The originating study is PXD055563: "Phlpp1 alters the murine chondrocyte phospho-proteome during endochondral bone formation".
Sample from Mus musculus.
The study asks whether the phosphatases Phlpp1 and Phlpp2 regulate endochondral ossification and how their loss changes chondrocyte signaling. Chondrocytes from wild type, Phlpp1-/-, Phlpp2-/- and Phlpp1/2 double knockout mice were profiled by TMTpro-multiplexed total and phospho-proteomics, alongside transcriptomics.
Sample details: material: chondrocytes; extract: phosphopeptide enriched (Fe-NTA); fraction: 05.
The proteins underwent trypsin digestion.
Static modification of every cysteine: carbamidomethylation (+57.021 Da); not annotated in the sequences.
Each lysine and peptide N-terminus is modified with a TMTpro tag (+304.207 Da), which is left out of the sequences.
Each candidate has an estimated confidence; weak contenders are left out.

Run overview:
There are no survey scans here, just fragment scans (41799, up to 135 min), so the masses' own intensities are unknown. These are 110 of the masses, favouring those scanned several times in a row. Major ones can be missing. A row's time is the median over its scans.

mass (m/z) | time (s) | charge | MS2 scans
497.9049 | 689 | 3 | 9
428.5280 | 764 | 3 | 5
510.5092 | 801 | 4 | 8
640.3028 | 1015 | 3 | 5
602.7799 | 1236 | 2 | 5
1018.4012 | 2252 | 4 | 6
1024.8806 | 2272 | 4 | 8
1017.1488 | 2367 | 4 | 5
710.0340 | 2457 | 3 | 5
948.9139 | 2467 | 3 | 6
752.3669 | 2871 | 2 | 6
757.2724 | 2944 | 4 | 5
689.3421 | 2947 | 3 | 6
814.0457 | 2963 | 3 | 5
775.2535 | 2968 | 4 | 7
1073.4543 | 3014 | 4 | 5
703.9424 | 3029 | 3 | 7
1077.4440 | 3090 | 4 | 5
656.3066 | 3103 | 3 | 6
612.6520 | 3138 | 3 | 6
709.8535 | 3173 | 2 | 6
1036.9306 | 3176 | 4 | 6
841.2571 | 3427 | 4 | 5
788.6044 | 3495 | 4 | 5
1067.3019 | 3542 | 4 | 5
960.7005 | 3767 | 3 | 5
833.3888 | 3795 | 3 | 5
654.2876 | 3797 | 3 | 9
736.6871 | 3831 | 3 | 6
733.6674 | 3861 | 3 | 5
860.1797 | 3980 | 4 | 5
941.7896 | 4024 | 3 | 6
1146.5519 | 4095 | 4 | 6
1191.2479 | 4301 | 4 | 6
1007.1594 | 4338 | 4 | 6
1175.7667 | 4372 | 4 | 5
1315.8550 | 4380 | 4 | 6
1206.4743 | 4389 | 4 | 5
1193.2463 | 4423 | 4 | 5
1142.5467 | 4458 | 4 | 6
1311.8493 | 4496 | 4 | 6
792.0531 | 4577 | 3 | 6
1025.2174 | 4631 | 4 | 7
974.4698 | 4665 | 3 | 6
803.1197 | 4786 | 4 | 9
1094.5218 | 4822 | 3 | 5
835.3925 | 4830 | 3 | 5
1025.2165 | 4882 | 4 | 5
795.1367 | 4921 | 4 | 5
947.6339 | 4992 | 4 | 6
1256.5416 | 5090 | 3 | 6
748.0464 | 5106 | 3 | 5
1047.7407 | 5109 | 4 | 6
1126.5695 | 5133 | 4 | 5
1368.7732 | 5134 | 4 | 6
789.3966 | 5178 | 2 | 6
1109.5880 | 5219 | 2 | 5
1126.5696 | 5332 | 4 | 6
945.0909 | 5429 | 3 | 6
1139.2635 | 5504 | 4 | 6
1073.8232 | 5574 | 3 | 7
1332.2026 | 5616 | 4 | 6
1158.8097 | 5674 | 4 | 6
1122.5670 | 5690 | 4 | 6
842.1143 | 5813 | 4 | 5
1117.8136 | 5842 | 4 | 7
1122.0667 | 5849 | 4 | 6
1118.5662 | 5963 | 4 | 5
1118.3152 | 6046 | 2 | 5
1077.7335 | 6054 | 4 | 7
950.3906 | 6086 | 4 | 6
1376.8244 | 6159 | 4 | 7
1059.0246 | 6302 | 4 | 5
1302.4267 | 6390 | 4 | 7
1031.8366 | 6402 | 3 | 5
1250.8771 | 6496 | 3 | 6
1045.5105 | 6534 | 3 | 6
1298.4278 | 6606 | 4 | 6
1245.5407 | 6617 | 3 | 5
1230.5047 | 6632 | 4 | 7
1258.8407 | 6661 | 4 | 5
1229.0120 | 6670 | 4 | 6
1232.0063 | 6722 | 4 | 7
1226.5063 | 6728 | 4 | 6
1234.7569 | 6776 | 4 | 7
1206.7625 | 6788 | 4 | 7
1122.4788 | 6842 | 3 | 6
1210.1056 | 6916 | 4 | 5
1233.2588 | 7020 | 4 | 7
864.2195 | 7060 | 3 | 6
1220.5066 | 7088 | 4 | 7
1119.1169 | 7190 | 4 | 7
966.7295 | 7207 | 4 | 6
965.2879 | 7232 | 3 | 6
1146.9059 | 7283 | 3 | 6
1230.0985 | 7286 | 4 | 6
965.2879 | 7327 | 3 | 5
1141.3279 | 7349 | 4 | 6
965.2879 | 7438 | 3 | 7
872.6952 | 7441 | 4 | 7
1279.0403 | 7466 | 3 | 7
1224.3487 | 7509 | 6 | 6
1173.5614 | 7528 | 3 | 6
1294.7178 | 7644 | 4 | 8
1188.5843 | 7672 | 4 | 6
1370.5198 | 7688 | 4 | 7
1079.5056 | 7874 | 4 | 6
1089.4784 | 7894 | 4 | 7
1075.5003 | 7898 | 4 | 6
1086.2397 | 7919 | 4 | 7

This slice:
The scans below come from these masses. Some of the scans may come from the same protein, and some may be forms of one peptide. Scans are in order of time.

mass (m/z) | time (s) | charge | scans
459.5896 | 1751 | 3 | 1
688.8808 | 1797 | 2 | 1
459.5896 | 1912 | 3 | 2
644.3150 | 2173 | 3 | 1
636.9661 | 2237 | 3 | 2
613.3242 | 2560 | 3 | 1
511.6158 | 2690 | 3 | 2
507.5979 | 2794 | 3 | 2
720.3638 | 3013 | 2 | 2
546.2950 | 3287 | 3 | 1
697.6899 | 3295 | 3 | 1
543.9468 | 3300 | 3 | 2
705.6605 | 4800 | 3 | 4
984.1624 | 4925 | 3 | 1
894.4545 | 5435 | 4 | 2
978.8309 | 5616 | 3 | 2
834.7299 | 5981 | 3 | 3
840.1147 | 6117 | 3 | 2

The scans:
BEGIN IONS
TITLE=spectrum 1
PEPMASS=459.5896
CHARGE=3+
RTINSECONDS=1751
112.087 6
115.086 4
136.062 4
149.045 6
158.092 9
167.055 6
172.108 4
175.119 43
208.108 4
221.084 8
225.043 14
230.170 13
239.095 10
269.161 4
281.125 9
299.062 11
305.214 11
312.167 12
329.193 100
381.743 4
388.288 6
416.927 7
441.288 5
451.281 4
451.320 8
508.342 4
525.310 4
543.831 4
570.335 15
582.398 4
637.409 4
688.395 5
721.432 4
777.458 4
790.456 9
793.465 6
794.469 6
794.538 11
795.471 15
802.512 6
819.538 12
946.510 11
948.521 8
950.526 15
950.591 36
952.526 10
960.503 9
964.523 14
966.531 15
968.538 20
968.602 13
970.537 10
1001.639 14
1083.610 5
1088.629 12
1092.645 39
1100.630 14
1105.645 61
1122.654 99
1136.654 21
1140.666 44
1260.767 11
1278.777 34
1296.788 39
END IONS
Peak identities: 112.087 = imm(R-NH3); 158.092 = y1-NH3+; 175.119 = y1+; 305.214 = whole tag; 312.167 = y3-NH3+; 329.193 = y3+; 441.288 = b3++; 794.538 = b2+; 950.591 = b4-H3PO4+
Candidate peptides: {"KGSS[+79.9663]PGR": 0.90}

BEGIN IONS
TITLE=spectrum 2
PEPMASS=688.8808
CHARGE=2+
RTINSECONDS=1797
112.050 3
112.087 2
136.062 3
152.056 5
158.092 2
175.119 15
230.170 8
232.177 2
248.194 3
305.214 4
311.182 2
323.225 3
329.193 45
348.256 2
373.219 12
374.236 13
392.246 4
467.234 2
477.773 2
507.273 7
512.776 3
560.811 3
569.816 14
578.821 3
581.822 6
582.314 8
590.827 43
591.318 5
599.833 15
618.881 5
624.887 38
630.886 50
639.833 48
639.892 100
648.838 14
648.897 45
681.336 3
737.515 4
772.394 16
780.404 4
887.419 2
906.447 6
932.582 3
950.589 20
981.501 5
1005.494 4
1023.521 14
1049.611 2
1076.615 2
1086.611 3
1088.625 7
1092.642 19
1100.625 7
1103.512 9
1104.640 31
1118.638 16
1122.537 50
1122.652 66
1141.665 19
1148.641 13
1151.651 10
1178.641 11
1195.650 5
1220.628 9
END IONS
Peak identities: 112.087 = imm(R-NH3); 158.092 = y1-NH3+; 175.119 = y1+; 305.214 = whole tag; 311.182 = y3-H2O+; 329.193 = y3+; 639.892 = parent-H3PO4++; 737.515 = b1+; 950.589 = b4-H3PO4+
Candidate peptides: {"KGSS[+79.9663]PGR": 0.85, "KGS[+79.9663]SPGR": 0.05}

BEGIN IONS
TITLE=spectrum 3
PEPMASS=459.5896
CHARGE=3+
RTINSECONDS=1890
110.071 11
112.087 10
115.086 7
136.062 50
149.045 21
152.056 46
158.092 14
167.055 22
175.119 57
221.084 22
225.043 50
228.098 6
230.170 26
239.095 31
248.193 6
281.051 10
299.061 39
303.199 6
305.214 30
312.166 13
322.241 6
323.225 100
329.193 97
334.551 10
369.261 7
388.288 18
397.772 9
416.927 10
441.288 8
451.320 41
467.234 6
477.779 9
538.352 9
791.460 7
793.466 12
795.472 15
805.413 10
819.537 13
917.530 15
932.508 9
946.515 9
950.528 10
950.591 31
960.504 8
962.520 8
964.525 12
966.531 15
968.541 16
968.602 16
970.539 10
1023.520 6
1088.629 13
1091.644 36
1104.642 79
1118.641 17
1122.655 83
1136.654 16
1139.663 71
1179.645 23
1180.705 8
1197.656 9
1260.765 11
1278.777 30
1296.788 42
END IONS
Same precursor as scan 1, but 2 min later. Shared peaks include that scan's b3++, y1+ and y3+.
Peak identities: 112.087 = imm(R-NH3); 158.092 = y1-NH3+; 175.119 = y1+; 305.214 = whole tag; 312.166 = y3-NH3+; 329.193 = y3+; 369.261 = b1++; 397.772 = b2++; 441.288 = b3++; 950.591 = b4-H3PO4+
Candidate peptides: {"KGSS[+79.9663]PGR": 0.95}

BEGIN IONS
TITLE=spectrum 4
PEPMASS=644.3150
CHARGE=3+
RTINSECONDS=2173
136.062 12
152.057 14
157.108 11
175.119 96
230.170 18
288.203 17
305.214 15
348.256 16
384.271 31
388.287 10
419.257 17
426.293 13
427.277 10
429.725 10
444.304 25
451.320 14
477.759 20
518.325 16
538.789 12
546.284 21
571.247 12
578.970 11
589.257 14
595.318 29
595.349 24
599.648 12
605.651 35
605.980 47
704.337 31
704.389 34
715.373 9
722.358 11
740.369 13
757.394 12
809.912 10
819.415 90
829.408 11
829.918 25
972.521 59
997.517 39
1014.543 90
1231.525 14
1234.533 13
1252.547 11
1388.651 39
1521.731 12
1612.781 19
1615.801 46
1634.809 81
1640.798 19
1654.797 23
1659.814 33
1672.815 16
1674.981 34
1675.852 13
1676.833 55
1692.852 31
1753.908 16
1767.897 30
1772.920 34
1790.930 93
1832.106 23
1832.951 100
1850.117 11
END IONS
Peak identities: 157.108 = y1-H2O+; 175.119 = y1+; 305.214 = whole tag; 419.257 = b1+; 426.293 = y3-H2O+; 427.277 = y3-NH3+; 444.304 = y3+; 518.325 = b2+; 538.789 = b7++; 704.389 = b4+; 757.394 = y6-H3PO4+; 819.415 = b5+; 829.918 = b12-H3PO4++; 1014.543 = y8-H3PO4+
Candidate peptides: {"NVADDTRS[+79.9663]EDLRR": 0.95}

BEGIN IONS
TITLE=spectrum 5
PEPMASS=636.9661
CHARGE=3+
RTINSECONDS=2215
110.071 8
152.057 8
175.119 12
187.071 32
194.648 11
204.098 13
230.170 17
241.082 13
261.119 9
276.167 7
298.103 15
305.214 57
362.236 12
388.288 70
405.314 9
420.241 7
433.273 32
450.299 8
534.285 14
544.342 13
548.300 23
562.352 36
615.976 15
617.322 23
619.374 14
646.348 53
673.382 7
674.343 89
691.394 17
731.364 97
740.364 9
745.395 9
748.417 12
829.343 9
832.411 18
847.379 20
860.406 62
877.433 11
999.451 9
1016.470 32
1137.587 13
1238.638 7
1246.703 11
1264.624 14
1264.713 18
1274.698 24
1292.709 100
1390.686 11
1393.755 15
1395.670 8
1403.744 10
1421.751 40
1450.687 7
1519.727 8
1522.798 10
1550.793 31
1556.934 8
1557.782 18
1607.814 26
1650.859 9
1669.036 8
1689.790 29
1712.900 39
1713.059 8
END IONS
Peak identities: 187.071 = y2-NH3+; 204.098 = y2+; 261.119 = y3+; 305.214 = whole tag; 362.236 = b1+; 433.273 = b2+; 544.342 = int EK-H2O; 548.300 = b3+; 562.352 = int EK; 617.322 = b4-H3PO4+; 619.374 = int GEK; 673.382 = int EKE-H2O; 674.343 = b5-H3PO4+; 691.394 = int EKE; 731.364 = b6-H3PO4+; 748.417 = int GEKE; 829.343 = b6+; 860.406 = b7-H3PO4+; 1292.709 = b8-H3PO4+; 1390.686 = b8+; 1421.751 = b9-H3PO4+; 1519.727 = b9+; 1550.793 = b10-H3PO4+; 1607.814 = b11-H3PO4+
Candidate peptides: {"GADS[+79.9663]GGEKEEGAN": 0.99}

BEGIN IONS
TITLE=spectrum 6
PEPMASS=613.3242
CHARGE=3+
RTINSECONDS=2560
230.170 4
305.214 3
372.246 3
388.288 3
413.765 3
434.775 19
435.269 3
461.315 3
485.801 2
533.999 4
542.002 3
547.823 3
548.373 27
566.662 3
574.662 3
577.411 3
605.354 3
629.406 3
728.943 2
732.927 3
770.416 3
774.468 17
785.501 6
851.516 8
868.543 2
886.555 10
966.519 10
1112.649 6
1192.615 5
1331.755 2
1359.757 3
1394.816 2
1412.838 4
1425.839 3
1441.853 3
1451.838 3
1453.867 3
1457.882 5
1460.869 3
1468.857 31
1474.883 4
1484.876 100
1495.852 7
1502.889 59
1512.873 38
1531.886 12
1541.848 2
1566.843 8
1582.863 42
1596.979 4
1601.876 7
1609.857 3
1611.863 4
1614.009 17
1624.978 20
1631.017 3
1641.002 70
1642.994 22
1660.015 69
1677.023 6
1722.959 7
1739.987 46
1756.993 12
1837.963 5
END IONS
Peak identities: 305.214 = whole tag; 461.315 = b1+; 548.373 = y2+; 629.406 = b3-H3PO4+; 774.468 = y4+; 785.501 = b4-H3PO4+; 966.519 = b5-H3PO4+; 1192.615 = b7-H3PO4+; 1837.963 = parent+
Candidate peptides: {"RVS[+79.9663]RT[+79.9663]PEPK": 0.90}

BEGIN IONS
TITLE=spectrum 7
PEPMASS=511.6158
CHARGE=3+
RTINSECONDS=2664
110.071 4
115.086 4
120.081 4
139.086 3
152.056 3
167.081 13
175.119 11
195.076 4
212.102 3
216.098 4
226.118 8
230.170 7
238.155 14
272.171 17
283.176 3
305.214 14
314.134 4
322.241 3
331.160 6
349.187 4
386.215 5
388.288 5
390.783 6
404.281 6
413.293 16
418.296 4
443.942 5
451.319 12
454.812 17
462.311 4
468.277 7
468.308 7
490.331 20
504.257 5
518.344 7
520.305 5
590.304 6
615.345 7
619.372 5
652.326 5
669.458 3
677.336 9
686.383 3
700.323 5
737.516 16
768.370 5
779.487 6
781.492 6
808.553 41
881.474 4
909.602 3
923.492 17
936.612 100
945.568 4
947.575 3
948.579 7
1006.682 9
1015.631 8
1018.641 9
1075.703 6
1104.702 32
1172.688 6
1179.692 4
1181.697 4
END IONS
Peak identities: 216.098 = y2-H2O+; 305.214 = whole tag; 314.134 = y3-NH3+; 331.160 = y3+; 518.344 = b4++; 737.516 = b1+; 808.553 = b2+; 936.612 = b3+; 1104.702 = b5-H3PO4+
Candidate peptides: {"KAQVS[+79.9663]PQS": 0.98}

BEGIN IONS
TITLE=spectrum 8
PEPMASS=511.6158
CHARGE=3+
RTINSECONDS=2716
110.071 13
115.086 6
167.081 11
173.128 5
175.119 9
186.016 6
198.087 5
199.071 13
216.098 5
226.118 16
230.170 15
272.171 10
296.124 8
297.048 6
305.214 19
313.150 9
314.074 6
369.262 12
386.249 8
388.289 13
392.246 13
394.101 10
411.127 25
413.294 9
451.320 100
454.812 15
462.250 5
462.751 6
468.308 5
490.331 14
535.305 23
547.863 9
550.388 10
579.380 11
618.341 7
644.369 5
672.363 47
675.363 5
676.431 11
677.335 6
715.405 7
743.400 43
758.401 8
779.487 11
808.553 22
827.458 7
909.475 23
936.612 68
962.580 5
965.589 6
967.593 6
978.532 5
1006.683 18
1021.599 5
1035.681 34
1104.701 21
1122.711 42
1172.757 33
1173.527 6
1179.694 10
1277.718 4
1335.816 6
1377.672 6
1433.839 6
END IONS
Peak identities: 186.016 = y1+; 216.098 = y2-H3PO4+; 297.048 = y2-NH3+; 305.214 = whole tag; 313.150 = y3-H3PO4+; 314.074 = y2+; 369.262 = b1++; 394.101 = y3-NH3+; 411.127 = y3+; 808.553 = b2+; 936.612 = b3+; 1035.681 = b4+; 1104.701 = b5-H2O+; 1122.711 = b5+
Candidate peptides: {"KAQVSPQS[+79.9663]": 0.99}

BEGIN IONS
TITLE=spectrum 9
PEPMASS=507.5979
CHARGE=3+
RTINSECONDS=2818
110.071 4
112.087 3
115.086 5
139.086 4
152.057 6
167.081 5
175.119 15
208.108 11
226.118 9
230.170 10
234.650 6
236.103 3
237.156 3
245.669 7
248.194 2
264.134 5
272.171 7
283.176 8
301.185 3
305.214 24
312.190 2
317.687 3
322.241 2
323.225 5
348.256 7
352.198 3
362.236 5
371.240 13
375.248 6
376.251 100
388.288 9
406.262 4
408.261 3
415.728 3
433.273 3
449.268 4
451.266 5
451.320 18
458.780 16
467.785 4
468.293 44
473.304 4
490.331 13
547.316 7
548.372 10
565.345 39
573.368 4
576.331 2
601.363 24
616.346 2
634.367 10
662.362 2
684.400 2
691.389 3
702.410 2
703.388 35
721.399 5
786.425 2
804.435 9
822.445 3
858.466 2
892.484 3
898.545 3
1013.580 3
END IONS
Peak identities: 112.087 = imm(R-NH3); 175.119 = y1+; 226.118 = int PQ; 234.650 = y4++; 283.176 = y5++; 305.214 = whole tag; 317.687 = y6-H3PO4++; 348.256 = a1+; 371.240 = y3+; 376.251 = b1+; 451.266 = y4-NH3+; 468.293 = y4+; 473.304 = b2+; 565.345 = y5+; 573.368 = a3+; 601.363 = b3+; 634.367 = y6-H3PO4+; 684.400 = b4-H2O+; 702.410 = b4+; 721.399 = y7-H3PO4+; 822.445 = y8-H3PO4+; 858.466 = b6-H3PO4+
Candidate peptides: {"APQTSS[+79.9663]PPPVR": 0.98}

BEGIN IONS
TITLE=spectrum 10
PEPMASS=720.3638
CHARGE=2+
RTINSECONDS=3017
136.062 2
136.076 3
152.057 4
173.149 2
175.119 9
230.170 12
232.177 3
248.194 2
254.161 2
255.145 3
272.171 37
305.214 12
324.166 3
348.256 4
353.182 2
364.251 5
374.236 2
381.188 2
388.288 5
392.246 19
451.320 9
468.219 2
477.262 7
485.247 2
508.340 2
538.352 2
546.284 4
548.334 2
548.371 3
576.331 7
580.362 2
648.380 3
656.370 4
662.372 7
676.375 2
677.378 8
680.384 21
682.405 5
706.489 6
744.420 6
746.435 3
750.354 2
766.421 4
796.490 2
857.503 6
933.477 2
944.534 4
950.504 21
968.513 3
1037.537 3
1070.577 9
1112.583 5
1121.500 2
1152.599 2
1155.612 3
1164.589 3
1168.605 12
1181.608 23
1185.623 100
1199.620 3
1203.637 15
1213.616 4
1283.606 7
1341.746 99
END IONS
Peak identities: 175.119 = y1+; 254.161 = y2-H2O+; 255.145 = y2-NH3+; 272.171 = y2+; 305.214 = whole tag; 353.182 = int PSPA; 364.251 = a1+; 392.246 = b1+; 485.247 = y5-H3PO4+; 548.334 = a3+; 576.331 = b3+; 744.420 = b5+; 766.421 = y8-H3PO4+; 857.503 = b6+; 944.534 = b7+; 950.504 = y10-H3PO4+; 1070.577 = b9-H3PO4+
Candidate peptides: {"SPSPALSGS[+79.9663]PR": 0.99}

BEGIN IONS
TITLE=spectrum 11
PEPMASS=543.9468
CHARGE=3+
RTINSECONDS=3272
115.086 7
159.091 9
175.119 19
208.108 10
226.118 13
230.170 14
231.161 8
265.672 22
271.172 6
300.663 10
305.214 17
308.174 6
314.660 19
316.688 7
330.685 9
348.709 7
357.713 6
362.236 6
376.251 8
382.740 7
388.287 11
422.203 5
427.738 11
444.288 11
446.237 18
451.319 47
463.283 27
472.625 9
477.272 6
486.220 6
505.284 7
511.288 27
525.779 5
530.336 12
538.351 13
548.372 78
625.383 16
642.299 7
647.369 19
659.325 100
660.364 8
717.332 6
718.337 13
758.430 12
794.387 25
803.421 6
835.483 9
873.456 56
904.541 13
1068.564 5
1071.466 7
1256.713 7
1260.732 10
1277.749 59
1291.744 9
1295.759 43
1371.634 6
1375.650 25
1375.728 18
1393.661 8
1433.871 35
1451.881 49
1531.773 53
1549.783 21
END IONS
Peak identities: 231.161 = b1++; 265.672 = b2-H3PO4++; 305.214 = whole tag; 314.660 = b2++; 451.319 = y1+; 511.288 = parent-H3PO4+++; 530.336 = b2-H3PO4+; 538.351 = y2+; 625.383 = y3+; 794.387 = b4-H3PO4+; 904.541 = y6-H3PO4+
Candidate peptides: {"RS[+79.9663]PS[+79.9663]LSSK": 0.90, "RS[+79.9663]PSLS[+79.9663]SK": 0.10}

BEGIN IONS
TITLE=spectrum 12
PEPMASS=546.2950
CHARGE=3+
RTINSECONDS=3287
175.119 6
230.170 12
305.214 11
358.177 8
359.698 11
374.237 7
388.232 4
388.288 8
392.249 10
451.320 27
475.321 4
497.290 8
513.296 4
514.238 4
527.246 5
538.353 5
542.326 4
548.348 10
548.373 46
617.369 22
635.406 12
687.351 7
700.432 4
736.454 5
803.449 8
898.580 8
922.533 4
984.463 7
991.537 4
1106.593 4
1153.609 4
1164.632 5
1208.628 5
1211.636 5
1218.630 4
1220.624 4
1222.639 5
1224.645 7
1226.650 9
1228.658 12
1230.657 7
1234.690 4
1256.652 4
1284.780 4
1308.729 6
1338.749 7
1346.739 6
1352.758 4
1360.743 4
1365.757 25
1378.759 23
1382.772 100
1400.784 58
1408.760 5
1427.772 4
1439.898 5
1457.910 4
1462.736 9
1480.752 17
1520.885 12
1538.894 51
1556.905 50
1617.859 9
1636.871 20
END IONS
Peak identities: 305.214 = whole tag; 358.177 = b3++; 392.249 = b1+; 451.320 = y1+; 548.348 = b2+; 548.373 = y2+; 617.369 = b3-H3PO4+; 635.406 = y3+; 687.351 = a3+; 736.454 = y4+; 803.449 = b4-H3PO4+; 922.533 = y5+; 984.463 = b5-H2O+; 991.537 = b6-H3PO4+; 1636.871 = parent+
Candidate peptides: {"SRS[+79.9663]WTSPK": 0.99}

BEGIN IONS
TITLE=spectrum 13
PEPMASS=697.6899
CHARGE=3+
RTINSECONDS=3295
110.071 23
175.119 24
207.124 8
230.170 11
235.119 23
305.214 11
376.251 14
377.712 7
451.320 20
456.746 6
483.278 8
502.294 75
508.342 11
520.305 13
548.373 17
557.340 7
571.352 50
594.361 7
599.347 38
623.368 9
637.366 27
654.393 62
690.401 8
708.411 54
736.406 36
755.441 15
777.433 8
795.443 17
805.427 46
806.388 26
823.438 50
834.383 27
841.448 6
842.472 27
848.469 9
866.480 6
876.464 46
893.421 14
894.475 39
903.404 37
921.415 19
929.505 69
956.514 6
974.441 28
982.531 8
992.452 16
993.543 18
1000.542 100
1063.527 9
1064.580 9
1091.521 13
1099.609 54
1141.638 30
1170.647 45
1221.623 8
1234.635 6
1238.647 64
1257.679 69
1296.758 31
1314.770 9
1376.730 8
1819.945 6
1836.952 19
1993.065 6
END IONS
Peak identities: 110.071 = imm(H); 175.119 = y1+; 207.124 = int PH-CO; 235.119 = int PH; 305.214 = whole tag; 376.251 = b1+; 456.746 = y9-NH3++; 502.294 = b3-H3PO4+; 557.340 = y5+; 599.347 = b4-H3PO4+; 637.366 = y6-NH3+; 654.393 = y6+; 736.406 = b5-H3PO4+; 755.441 = y7+; 806.388 = a5+; 823.438 = b6-H3PO4+; 834.383 = b5+; 842.472 = y8+; 893.421 = a6+; 894.475 = b7-H3PO4+; 903.404 = b6-H2O+; 921.415 = b6+; 929.505 = y9+; 974.441 = b7-H2O+; 982.531 = y10-H2O+; 992.452 = b7+; 993.543 = b8-H3PO4+; 1000.542 = y10+; 1063.527 = a8+; 1064.580 = b9-H3PO4+; 1091.521 = b8+; 1099.609 = y11+; 1170.647 = y12+; 1238.647 = b11-H3PO4+; 1257.679 = y13+; 1376.730 = y14-H2O+
Candidate peptides: {"AGS[+79.9663]PHSAVASSTPPSVVR": 0.99}

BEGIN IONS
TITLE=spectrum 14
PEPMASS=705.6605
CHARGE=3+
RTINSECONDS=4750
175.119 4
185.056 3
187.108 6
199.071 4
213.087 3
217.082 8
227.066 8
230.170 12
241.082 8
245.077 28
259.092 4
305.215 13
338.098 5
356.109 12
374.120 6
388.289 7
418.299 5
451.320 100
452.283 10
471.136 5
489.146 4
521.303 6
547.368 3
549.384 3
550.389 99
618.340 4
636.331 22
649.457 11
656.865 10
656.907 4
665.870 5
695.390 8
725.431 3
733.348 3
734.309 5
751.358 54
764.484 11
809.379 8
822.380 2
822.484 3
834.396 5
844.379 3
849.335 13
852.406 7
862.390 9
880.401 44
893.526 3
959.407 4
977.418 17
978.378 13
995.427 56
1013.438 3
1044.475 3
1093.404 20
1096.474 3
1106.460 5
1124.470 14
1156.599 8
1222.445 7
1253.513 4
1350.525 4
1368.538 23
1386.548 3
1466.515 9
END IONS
Peak identities: 217.082 = int DE-CO; 227.066 = int DE-H2O; 241.082 = int EE-H2O; 245.077 = int DE; 259.092 = int EE; 305.215 = whole tag; 356.109 = int EDE-H2O; 374.120 = int EDE; 451.320 = y1+; 452.283 = b1+; 489.146 = int DEDE; 521.303 = b2-H3PO4+; 550.389 = y2+; 636.331 = b3-H3PO4+; 649.457 = y3+; 734.309 = b3+; 751.358 = b4-H3PO4+; 764.484 = y4+; 849.335 = b4+; 880.401 = b5-H3PO4+; 893.526 = y5+; 978.378 = b5+; 995.427 = b6-H3PO4+; 1093.404 = b6+; 1124.470 = b7-H3PO4+; 1222.445 = b7+; 1253.513 = b8-H3PO4+; 1368.538 = b9-H3PO4+; 1466.515 = b9+
Candidate peptides: {"FS[+79.9663]DDEDEEDVVK": 0.99}

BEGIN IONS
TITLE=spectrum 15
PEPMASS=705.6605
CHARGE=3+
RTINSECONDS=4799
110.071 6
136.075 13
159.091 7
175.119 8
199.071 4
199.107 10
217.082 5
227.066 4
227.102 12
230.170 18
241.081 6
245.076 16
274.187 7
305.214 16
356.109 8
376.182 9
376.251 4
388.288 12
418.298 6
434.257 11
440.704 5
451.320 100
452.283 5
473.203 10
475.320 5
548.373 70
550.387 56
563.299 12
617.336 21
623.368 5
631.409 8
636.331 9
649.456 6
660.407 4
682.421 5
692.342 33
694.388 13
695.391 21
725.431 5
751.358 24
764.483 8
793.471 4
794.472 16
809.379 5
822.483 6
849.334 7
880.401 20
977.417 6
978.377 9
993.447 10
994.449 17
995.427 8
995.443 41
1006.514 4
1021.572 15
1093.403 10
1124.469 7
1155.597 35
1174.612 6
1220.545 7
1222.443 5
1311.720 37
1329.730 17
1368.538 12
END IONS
The same precursor as scan 14. Recurring here: that scan's b4+, b5+, b6+, b7+, y1+, y2+, y3+ and y4+.
Peak identities: 305.214 = whole tag; 451.320 = y1+; 452.283 = b1+; 550.387 = y2+; 636.331 = b3-H3PO4+; 649.456 = y3+; 751.358 = b4-H3PO4+; 764.483 = y4+; 849.334 = b4+; 880.401 = b5-H3PO4+; 978.377 = b5+; 995.427 = b6-H3PO4+; 1093.403 = b6+; 1124.469 = b7-H3PO4+; 1222.443 = b7+; 1368.538 = b9-H3PO4+
Candidate peptides: {"FS[+79.9663]DDEDEEDVVK": 0.99}

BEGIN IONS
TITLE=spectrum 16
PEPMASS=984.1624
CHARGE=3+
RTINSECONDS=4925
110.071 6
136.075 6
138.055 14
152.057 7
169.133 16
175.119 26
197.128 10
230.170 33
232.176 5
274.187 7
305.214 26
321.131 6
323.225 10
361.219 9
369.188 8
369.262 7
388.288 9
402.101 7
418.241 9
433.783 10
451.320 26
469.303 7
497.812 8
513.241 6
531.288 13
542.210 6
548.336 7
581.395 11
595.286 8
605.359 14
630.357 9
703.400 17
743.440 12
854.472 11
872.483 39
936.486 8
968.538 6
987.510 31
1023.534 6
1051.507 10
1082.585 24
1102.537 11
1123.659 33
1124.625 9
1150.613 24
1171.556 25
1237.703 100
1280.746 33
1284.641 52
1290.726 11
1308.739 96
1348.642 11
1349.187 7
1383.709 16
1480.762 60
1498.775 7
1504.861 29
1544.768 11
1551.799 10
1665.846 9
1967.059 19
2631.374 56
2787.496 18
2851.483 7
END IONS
Peak identities: 175.119 = y1+; 274.187 = y2+; 305.214 = whole tag; 361.219 = y3+; 369.262 = b1++; 433.783 = b2++; 469.303 = b3++; 497.812 = b4++; 531.288 = y5-CH4SO+; 595.286 = y5+; 630.357 = y6-CH4SO+; 703.400 = b8++; 743.440 = y7-CH4SO+; 872.483 = y8-CH4SO+; 936.486 = y8+; 987.510 = y9-CH4SO+; 1023.534 = b14-H3PO4++; 1051.507 = y9+; 1102.537 = y10-CH4SO+; 1123.659 = b5+; 1237.703 = b6+; 1280.746 = a7+; 1290.726 = b7-H2O+; 1308.739 = b7+; 1348.642 = y12-H3PO4+; 1504.861 = b9+; 1544.768 = y14-H3PO4+
Candidate peptides: {"KEAGENAPVLS[+79.9663]DDELVSM[+15.9949]SVR": 0.99}

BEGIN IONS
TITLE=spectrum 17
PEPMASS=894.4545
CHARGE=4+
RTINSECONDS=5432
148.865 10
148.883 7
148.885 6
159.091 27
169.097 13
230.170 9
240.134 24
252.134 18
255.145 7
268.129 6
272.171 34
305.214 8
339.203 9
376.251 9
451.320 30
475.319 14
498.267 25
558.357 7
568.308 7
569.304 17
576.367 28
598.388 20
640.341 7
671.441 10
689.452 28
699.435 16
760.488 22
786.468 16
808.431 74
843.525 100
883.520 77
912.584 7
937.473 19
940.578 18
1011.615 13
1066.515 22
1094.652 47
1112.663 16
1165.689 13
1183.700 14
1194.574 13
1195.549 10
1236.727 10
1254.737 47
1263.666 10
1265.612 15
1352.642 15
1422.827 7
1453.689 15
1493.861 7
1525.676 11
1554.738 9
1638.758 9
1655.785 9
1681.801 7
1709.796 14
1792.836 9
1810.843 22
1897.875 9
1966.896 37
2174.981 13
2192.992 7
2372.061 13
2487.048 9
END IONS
Peak identities: 169.097 = int PA; 240.134 = int AAP; 255.145 = y2-NH3+; 272.171 = y2+; 305.214 = whole tag; 339.203 = int PAAV; 376.251 = b1+; 475.319 = b2+; 498.267 = y4+; 558.357 = b3-H2O+; 569.304 = y5+; 576.367 = b3+; 640.341 = y6+; 671.441 = b4-H2O+; 689.452 = b4+; 760.488 = b5+; 808.431 = y8+; 843.525 = b6-H3PO4+; 937.473 = y9+; 940.578 = b7-H3PO4+; 1011.615 = b8-H3PO4+; 1066.515 = y10+; 1112.663 = b9-H3PO4+; 1183.700 = b10-H3PO4+; 1194.574 = y11+; 1254.737 = b11-H3PO4+; 1263.666 = b10-H2O+; 1265.612 = y12+; 1352.642 = y13+; 1422.827 = b13-H3PO4+; 1453.689 = y14+; 1493.861 = b14-H3PO4+; 1554.738 = y15+; 1638.758 = y16-NH3+; 1655.785 = y16+; 1709.796 = y17-NH3+
Candidate peptides: {"AVTIAT[+79.9663]PATAAPAAVSAATTTSAQEEPAAAPEPR": 0.99}

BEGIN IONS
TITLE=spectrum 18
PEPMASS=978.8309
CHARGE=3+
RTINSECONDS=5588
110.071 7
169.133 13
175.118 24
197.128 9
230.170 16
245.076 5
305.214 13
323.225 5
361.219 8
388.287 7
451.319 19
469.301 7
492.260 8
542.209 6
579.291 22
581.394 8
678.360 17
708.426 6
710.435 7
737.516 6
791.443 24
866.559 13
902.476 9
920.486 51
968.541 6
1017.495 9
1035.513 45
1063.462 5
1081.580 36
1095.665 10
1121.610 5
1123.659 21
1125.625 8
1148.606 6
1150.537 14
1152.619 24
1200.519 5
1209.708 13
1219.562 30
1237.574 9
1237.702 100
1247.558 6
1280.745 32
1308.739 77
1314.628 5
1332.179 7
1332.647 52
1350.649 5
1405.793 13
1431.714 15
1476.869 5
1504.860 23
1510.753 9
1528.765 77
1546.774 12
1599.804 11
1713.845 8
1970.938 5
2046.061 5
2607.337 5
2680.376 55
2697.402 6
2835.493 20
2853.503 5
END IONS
Compared with scan 16, the neutral mass is about 15.99 Da lighter. Recurring here: scan 16's b3++, b5+, b6+, b7+, b9+, y1+ and y3+. Moved by the same mass: that scan's y5+ to 579.291, y8+ to 920.486, y9+ to 1035.513.
Peak identities: 169.133 = int PV-CO; 175.118 = y1+; 197.128 = int PV; 245.076 = int DE; 305.214 = whole tag; 361.219 = y3+; 469.301 = b3++; 492.260 = y4+; 579.291 = y5+; 678.360 = y6+; 737.516 = b1+; 791.443 = y7+; 866.559 = b2+; 902.476 = y8-H2O+; 920.486 = y8+; 1017.495 = y9-H2O+; 1035.513 = y9+; 1095.665 = a5+; 1123.659 = b5+; 1150.537 = y10+; 1209.708 = a6+; 1219.562 = y11-H3PO4+; 1237.702 = b6+; 1280.745 = a7+; 1308.739 = b7+; 1332.647 = y12-H3PO4+; 1405.793 = b8+; 1431.714 = y13-H3PO4+; 1476.869 = a9+; 1504.860 = b9+; 1528.765 = y14-H3PO4+; 1599.804 = y15-H3PO4+; 1713.845 = y16-H3PO4+; 1970.938 = y19-H3PO4+; 2046.061 = b14-H3PO4+
Candidate peptides: {"KEAGENAPVLS[+79.9663]DDELVSMSVR": 0.99}

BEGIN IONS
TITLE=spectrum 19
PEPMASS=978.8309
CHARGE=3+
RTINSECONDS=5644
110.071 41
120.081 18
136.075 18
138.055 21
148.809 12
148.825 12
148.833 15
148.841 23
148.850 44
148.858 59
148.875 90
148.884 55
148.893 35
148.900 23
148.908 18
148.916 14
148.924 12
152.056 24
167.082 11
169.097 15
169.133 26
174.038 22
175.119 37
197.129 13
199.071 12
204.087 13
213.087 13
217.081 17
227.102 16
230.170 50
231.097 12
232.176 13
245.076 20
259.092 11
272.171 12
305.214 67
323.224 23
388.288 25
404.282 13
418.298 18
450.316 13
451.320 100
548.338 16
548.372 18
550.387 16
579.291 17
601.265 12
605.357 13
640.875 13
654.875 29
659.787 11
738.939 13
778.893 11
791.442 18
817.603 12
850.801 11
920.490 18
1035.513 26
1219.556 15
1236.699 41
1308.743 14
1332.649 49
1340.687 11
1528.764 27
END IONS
The same precursor as scan 18. The peaks in common include scan 18's b7+, y1+, y5+, y7+, y8+ and y9+.
Peak identities: 175.119 = y1+; 305.214 = whole tag; 579.291 = y5+; 654.875 = b7++; 791.442 = y7+; 920.490 = y8+; 1035.513 = y9+; 1219.556 = y11-H3PO4+; 1308.743 = b7+; 1332.649 = y12-H3PO4+; 1528.764 = y14-H3PO4+
Candidate peptides: {"KEAGENAPVLS[+79.9663]DDELVSMSVR": 0.90}

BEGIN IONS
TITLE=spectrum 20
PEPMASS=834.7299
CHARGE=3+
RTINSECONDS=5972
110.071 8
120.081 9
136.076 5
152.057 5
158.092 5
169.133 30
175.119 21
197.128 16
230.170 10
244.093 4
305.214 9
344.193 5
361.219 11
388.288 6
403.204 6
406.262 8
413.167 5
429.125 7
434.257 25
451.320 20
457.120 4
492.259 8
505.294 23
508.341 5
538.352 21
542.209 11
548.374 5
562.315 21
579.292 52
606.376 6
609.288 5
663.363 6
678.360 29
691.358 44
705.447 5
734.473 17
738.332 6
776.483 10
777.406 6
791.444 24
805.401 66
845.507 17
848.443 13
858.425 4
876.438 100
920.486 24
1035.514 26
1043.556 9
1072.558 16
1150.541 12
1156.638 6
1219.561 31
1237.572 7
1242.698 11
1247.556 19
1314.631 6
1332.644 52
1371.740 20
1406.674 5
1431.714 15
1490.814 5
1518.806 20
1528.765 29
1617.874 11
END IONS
Relative to scan 18, this peptide measures about 432.30 Da lighter. Recurring here: scan 18's y3+, y4+, y5+, y6+, y7+, y8+, y9+ and y10+. Moved by the same mass: scan 18's b2+ to 434.257 (b1+ here), b5+ to 691.358 (b4+ here), b6+ to 805.401 (b5+ here), b7+ to 876.438 (b6+ here), b9+ to 1072.558 (b8+ here).
Peak identities: 158.092 = y1-NH3+; 169.133 = int PV-CO; 175.119 = y1+; 197.128 = int PV; 244.093 = int EN; 305.214 = whole tag; 344.193 = y3-NH3+; 361.219 = y3+; 406.262 = a1+; 434.257 = b1+; 492.259 = y4+; 505.294 = b2+; 562.315 = b3+; 579.292 = y5+; 663.363 = a4+; 678.360 = y6+; 691.358 = b4+; 777.406 = a5+; 791.444 = y7+; 805.401 = b5+; 848.443 = a6+; 858.425 = b6-H2O+; 876.438 = b6+; 920.486 = y8+; 1035.514 = y9+; 1072.558 = b8+; 1150.541 = y10+; 1219.561 = y11-H3PO4+; 1332.644 = y12-H3PO4+; 1431.714 = y13-H3PO4+; 1528.765 = y14-H3PO4+
Candidate peptides: {"EAGENAPVLS[+79.9663]DDELVSMSVR": 0.99}

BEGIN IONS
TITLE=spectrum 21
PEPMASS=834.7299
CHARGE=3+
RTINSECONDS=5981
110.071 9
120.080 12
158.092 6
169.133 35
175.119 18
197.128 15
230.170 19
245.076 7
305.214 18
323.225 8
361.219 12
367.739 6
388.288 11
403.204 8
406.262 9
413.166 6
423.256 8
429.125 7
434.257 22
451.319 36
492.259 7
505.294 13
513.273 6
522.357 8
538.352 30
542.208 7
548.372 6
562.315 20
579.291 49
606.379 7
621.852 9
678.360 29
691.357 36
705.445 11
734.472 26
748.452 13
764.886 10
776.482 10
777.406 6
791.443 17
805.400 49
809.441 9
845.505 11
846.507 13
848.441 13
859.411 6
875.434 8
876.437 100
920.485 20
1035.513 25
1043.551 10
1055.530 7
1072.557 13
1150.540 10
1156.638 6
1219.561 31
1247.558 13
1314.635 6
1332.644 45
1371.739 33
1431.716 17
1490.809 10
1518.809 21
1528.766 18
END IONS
Same precursor as scan 20 and at about the same time. The peaks in common include scan 20's y3+, y4+, y5+, y6+, y7+, y8+, y9+ and y10+.
Peak identities: 158.092 = y1-NH3+; 169.133 = int PV-CO; 175.119 = y1+; 197.128 = int PV; 245.076 = int DE; 305.214 = whole tag; 361.219 = y3+; 406.262 = a1+; 434.257 = b1+; 492.259 = y4+; 505.294 = b2+; 562.315 = b3+; 579.291 = y5+; 678.360 = y6+; 691.357 = b4+; 764.886 = y14-H3PO4++; 777.406 = a5+; 791.443 = y7+; 805.400 = b5+; 848.441 = a6+; 859.411 = b6-NH3+; 876.437 = b6+; 920.485 = y8+; 1035.513 = y9+; 1055.530 = b8-NH3+; 1072.557 = b8+; 1150.540 = y10+; 1219.561 = y11-H3PO4+; 1332.644 = y12-H3PO4+; 1431.716 = y13-H3PO4+; 1528.766 = y14-H3PO4+
Candidate peptides: {"EAGENAPVLS[+79.9663]DDELVSMSVR": 0.99}

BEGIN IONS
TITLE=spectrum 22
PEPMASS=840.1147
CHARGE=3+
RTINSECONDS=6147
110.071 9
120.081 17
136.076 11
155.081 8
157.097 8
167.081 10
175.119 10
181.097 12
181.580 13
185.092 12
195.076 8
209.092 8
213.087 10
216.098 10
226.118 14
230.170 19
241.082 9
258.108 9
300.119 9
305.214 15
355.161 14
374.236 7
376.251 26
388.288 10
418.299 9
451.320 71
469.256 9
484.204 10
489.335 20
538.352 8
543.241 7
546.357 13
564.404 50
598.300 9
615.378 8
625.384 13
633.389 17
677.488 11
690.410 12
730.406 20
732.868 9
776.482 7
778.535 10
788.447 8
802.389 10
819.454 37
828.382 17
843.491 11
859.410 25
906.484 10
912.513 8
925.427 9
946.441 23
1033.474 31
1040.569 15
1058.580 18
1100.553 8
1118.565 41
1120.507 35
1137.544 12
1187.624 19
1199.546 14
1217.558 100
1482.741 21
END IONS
Peak identities: 226.118 = int PGA; 258.108 = int GAE; 305.214 = whole tag; 355.161 = int PGAE; 451.320 = y1+; 484.204 = int PGAEE; 564.404 = y2+; 615.378 = b3-H3PO4+; 677.488 = y3+; 730.406 = b4-H3PO4+; 778.535 = y4+; 828.382 = b4+; 843.491 = b5-H3PO4+; 1058.580 = b7-H3PO4+
Candidate peptides: {"S[+79.9663]LQDLSQPGAEETTLLK": 0.99}

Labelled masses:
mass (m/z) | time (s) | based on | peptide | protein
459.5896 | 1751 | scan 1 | KGSS[+79.9663]PGR | Srrm1
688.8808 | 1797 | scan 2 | KGSS[+79.9663]PGR (site uncertain) | Srrm1
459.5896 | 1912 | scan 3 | KGSS[+79.9663]PGR | Srrm1
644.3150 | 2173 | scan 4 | NVADDTRS[+79.9663]EDLRR | Srsf10
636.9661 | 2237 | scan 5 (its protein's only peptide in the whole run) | GADS[+79.9663]GGEKEEGAN | Pbdc1 (rests on one peptide)
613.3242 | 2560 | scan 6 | RVS[+79.9663]RT[+79.9663]PEPK | Srrm1
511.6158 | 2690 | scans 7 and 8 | KAQVSPQS[+79.9663] | Srrm1
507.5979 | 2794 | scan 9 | APQTSS[+79.9663]PPPVR | Srrm1
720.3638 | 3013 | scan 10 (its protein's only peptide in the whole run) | SPSPALSGS[+79.9663]PR | Klrg2 (rests on one peptide)
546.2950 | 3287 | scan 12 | SRS[+79.9663]WTSPK | Srsf10
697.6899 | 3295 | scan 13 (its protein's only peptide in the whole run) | AGS[+79.9663]PHSAVASSTPPSVVR | Polm (rests on one peptide)
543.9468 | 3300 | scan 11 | RS[+79.9663]PS[+79.9663]LSSK (site uncertain) | Srrm1
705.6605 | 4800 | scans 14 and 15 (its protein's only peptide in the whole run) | FS[+79.9663]DDEDEEDVVK | Prrc2b (rests on one peptide)
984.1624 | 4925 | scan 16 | KEAGENAPVLS[+79.9663]DDELVSM[+15.9949]SVR | Mafk
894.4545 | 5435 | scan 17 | AVTIAT[+79.9663]PATAAPAAVSAATTTSAQEEPAAAPEPR | Srrm1
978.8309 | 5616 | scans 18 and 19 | KEAGENAPVLS[+79.9663]DDELVSMSVR | Mafk
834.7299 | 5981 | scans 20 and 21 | EAGENAPVLS[+79.9663]DDELVSMSVR | Mafk
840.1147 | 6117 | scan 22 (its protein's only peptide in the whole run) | S[+79.9663]LQDLSQPGAEETTLLK | Tecpr2 (rests on one peptide)

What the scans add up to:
- Scans 1, 2, 3, 6, 7, 8, 9, 11 and 17: 6 peptides of Serine/arginine repetitive matrix protein 1 (Srrm1, Q52KI8). These scans cover residues 671-678, 681-687, 709-719, 741-749, 877-910 and 939-946 of its 946 residues.
- Scans 4 and 12: 2 peptides of Serine/arginine-rich splicing factor 10 (Srsf10, Q9R0U0). These scans cover residues 16-28 and 251-258 of its 262 residues.
- Scans 16, 18, 19, 20 and 21: 2 peptides of Transcription factor MafK (Mafk, Q61827). These scans cover residues 15-35 of its 156 residues.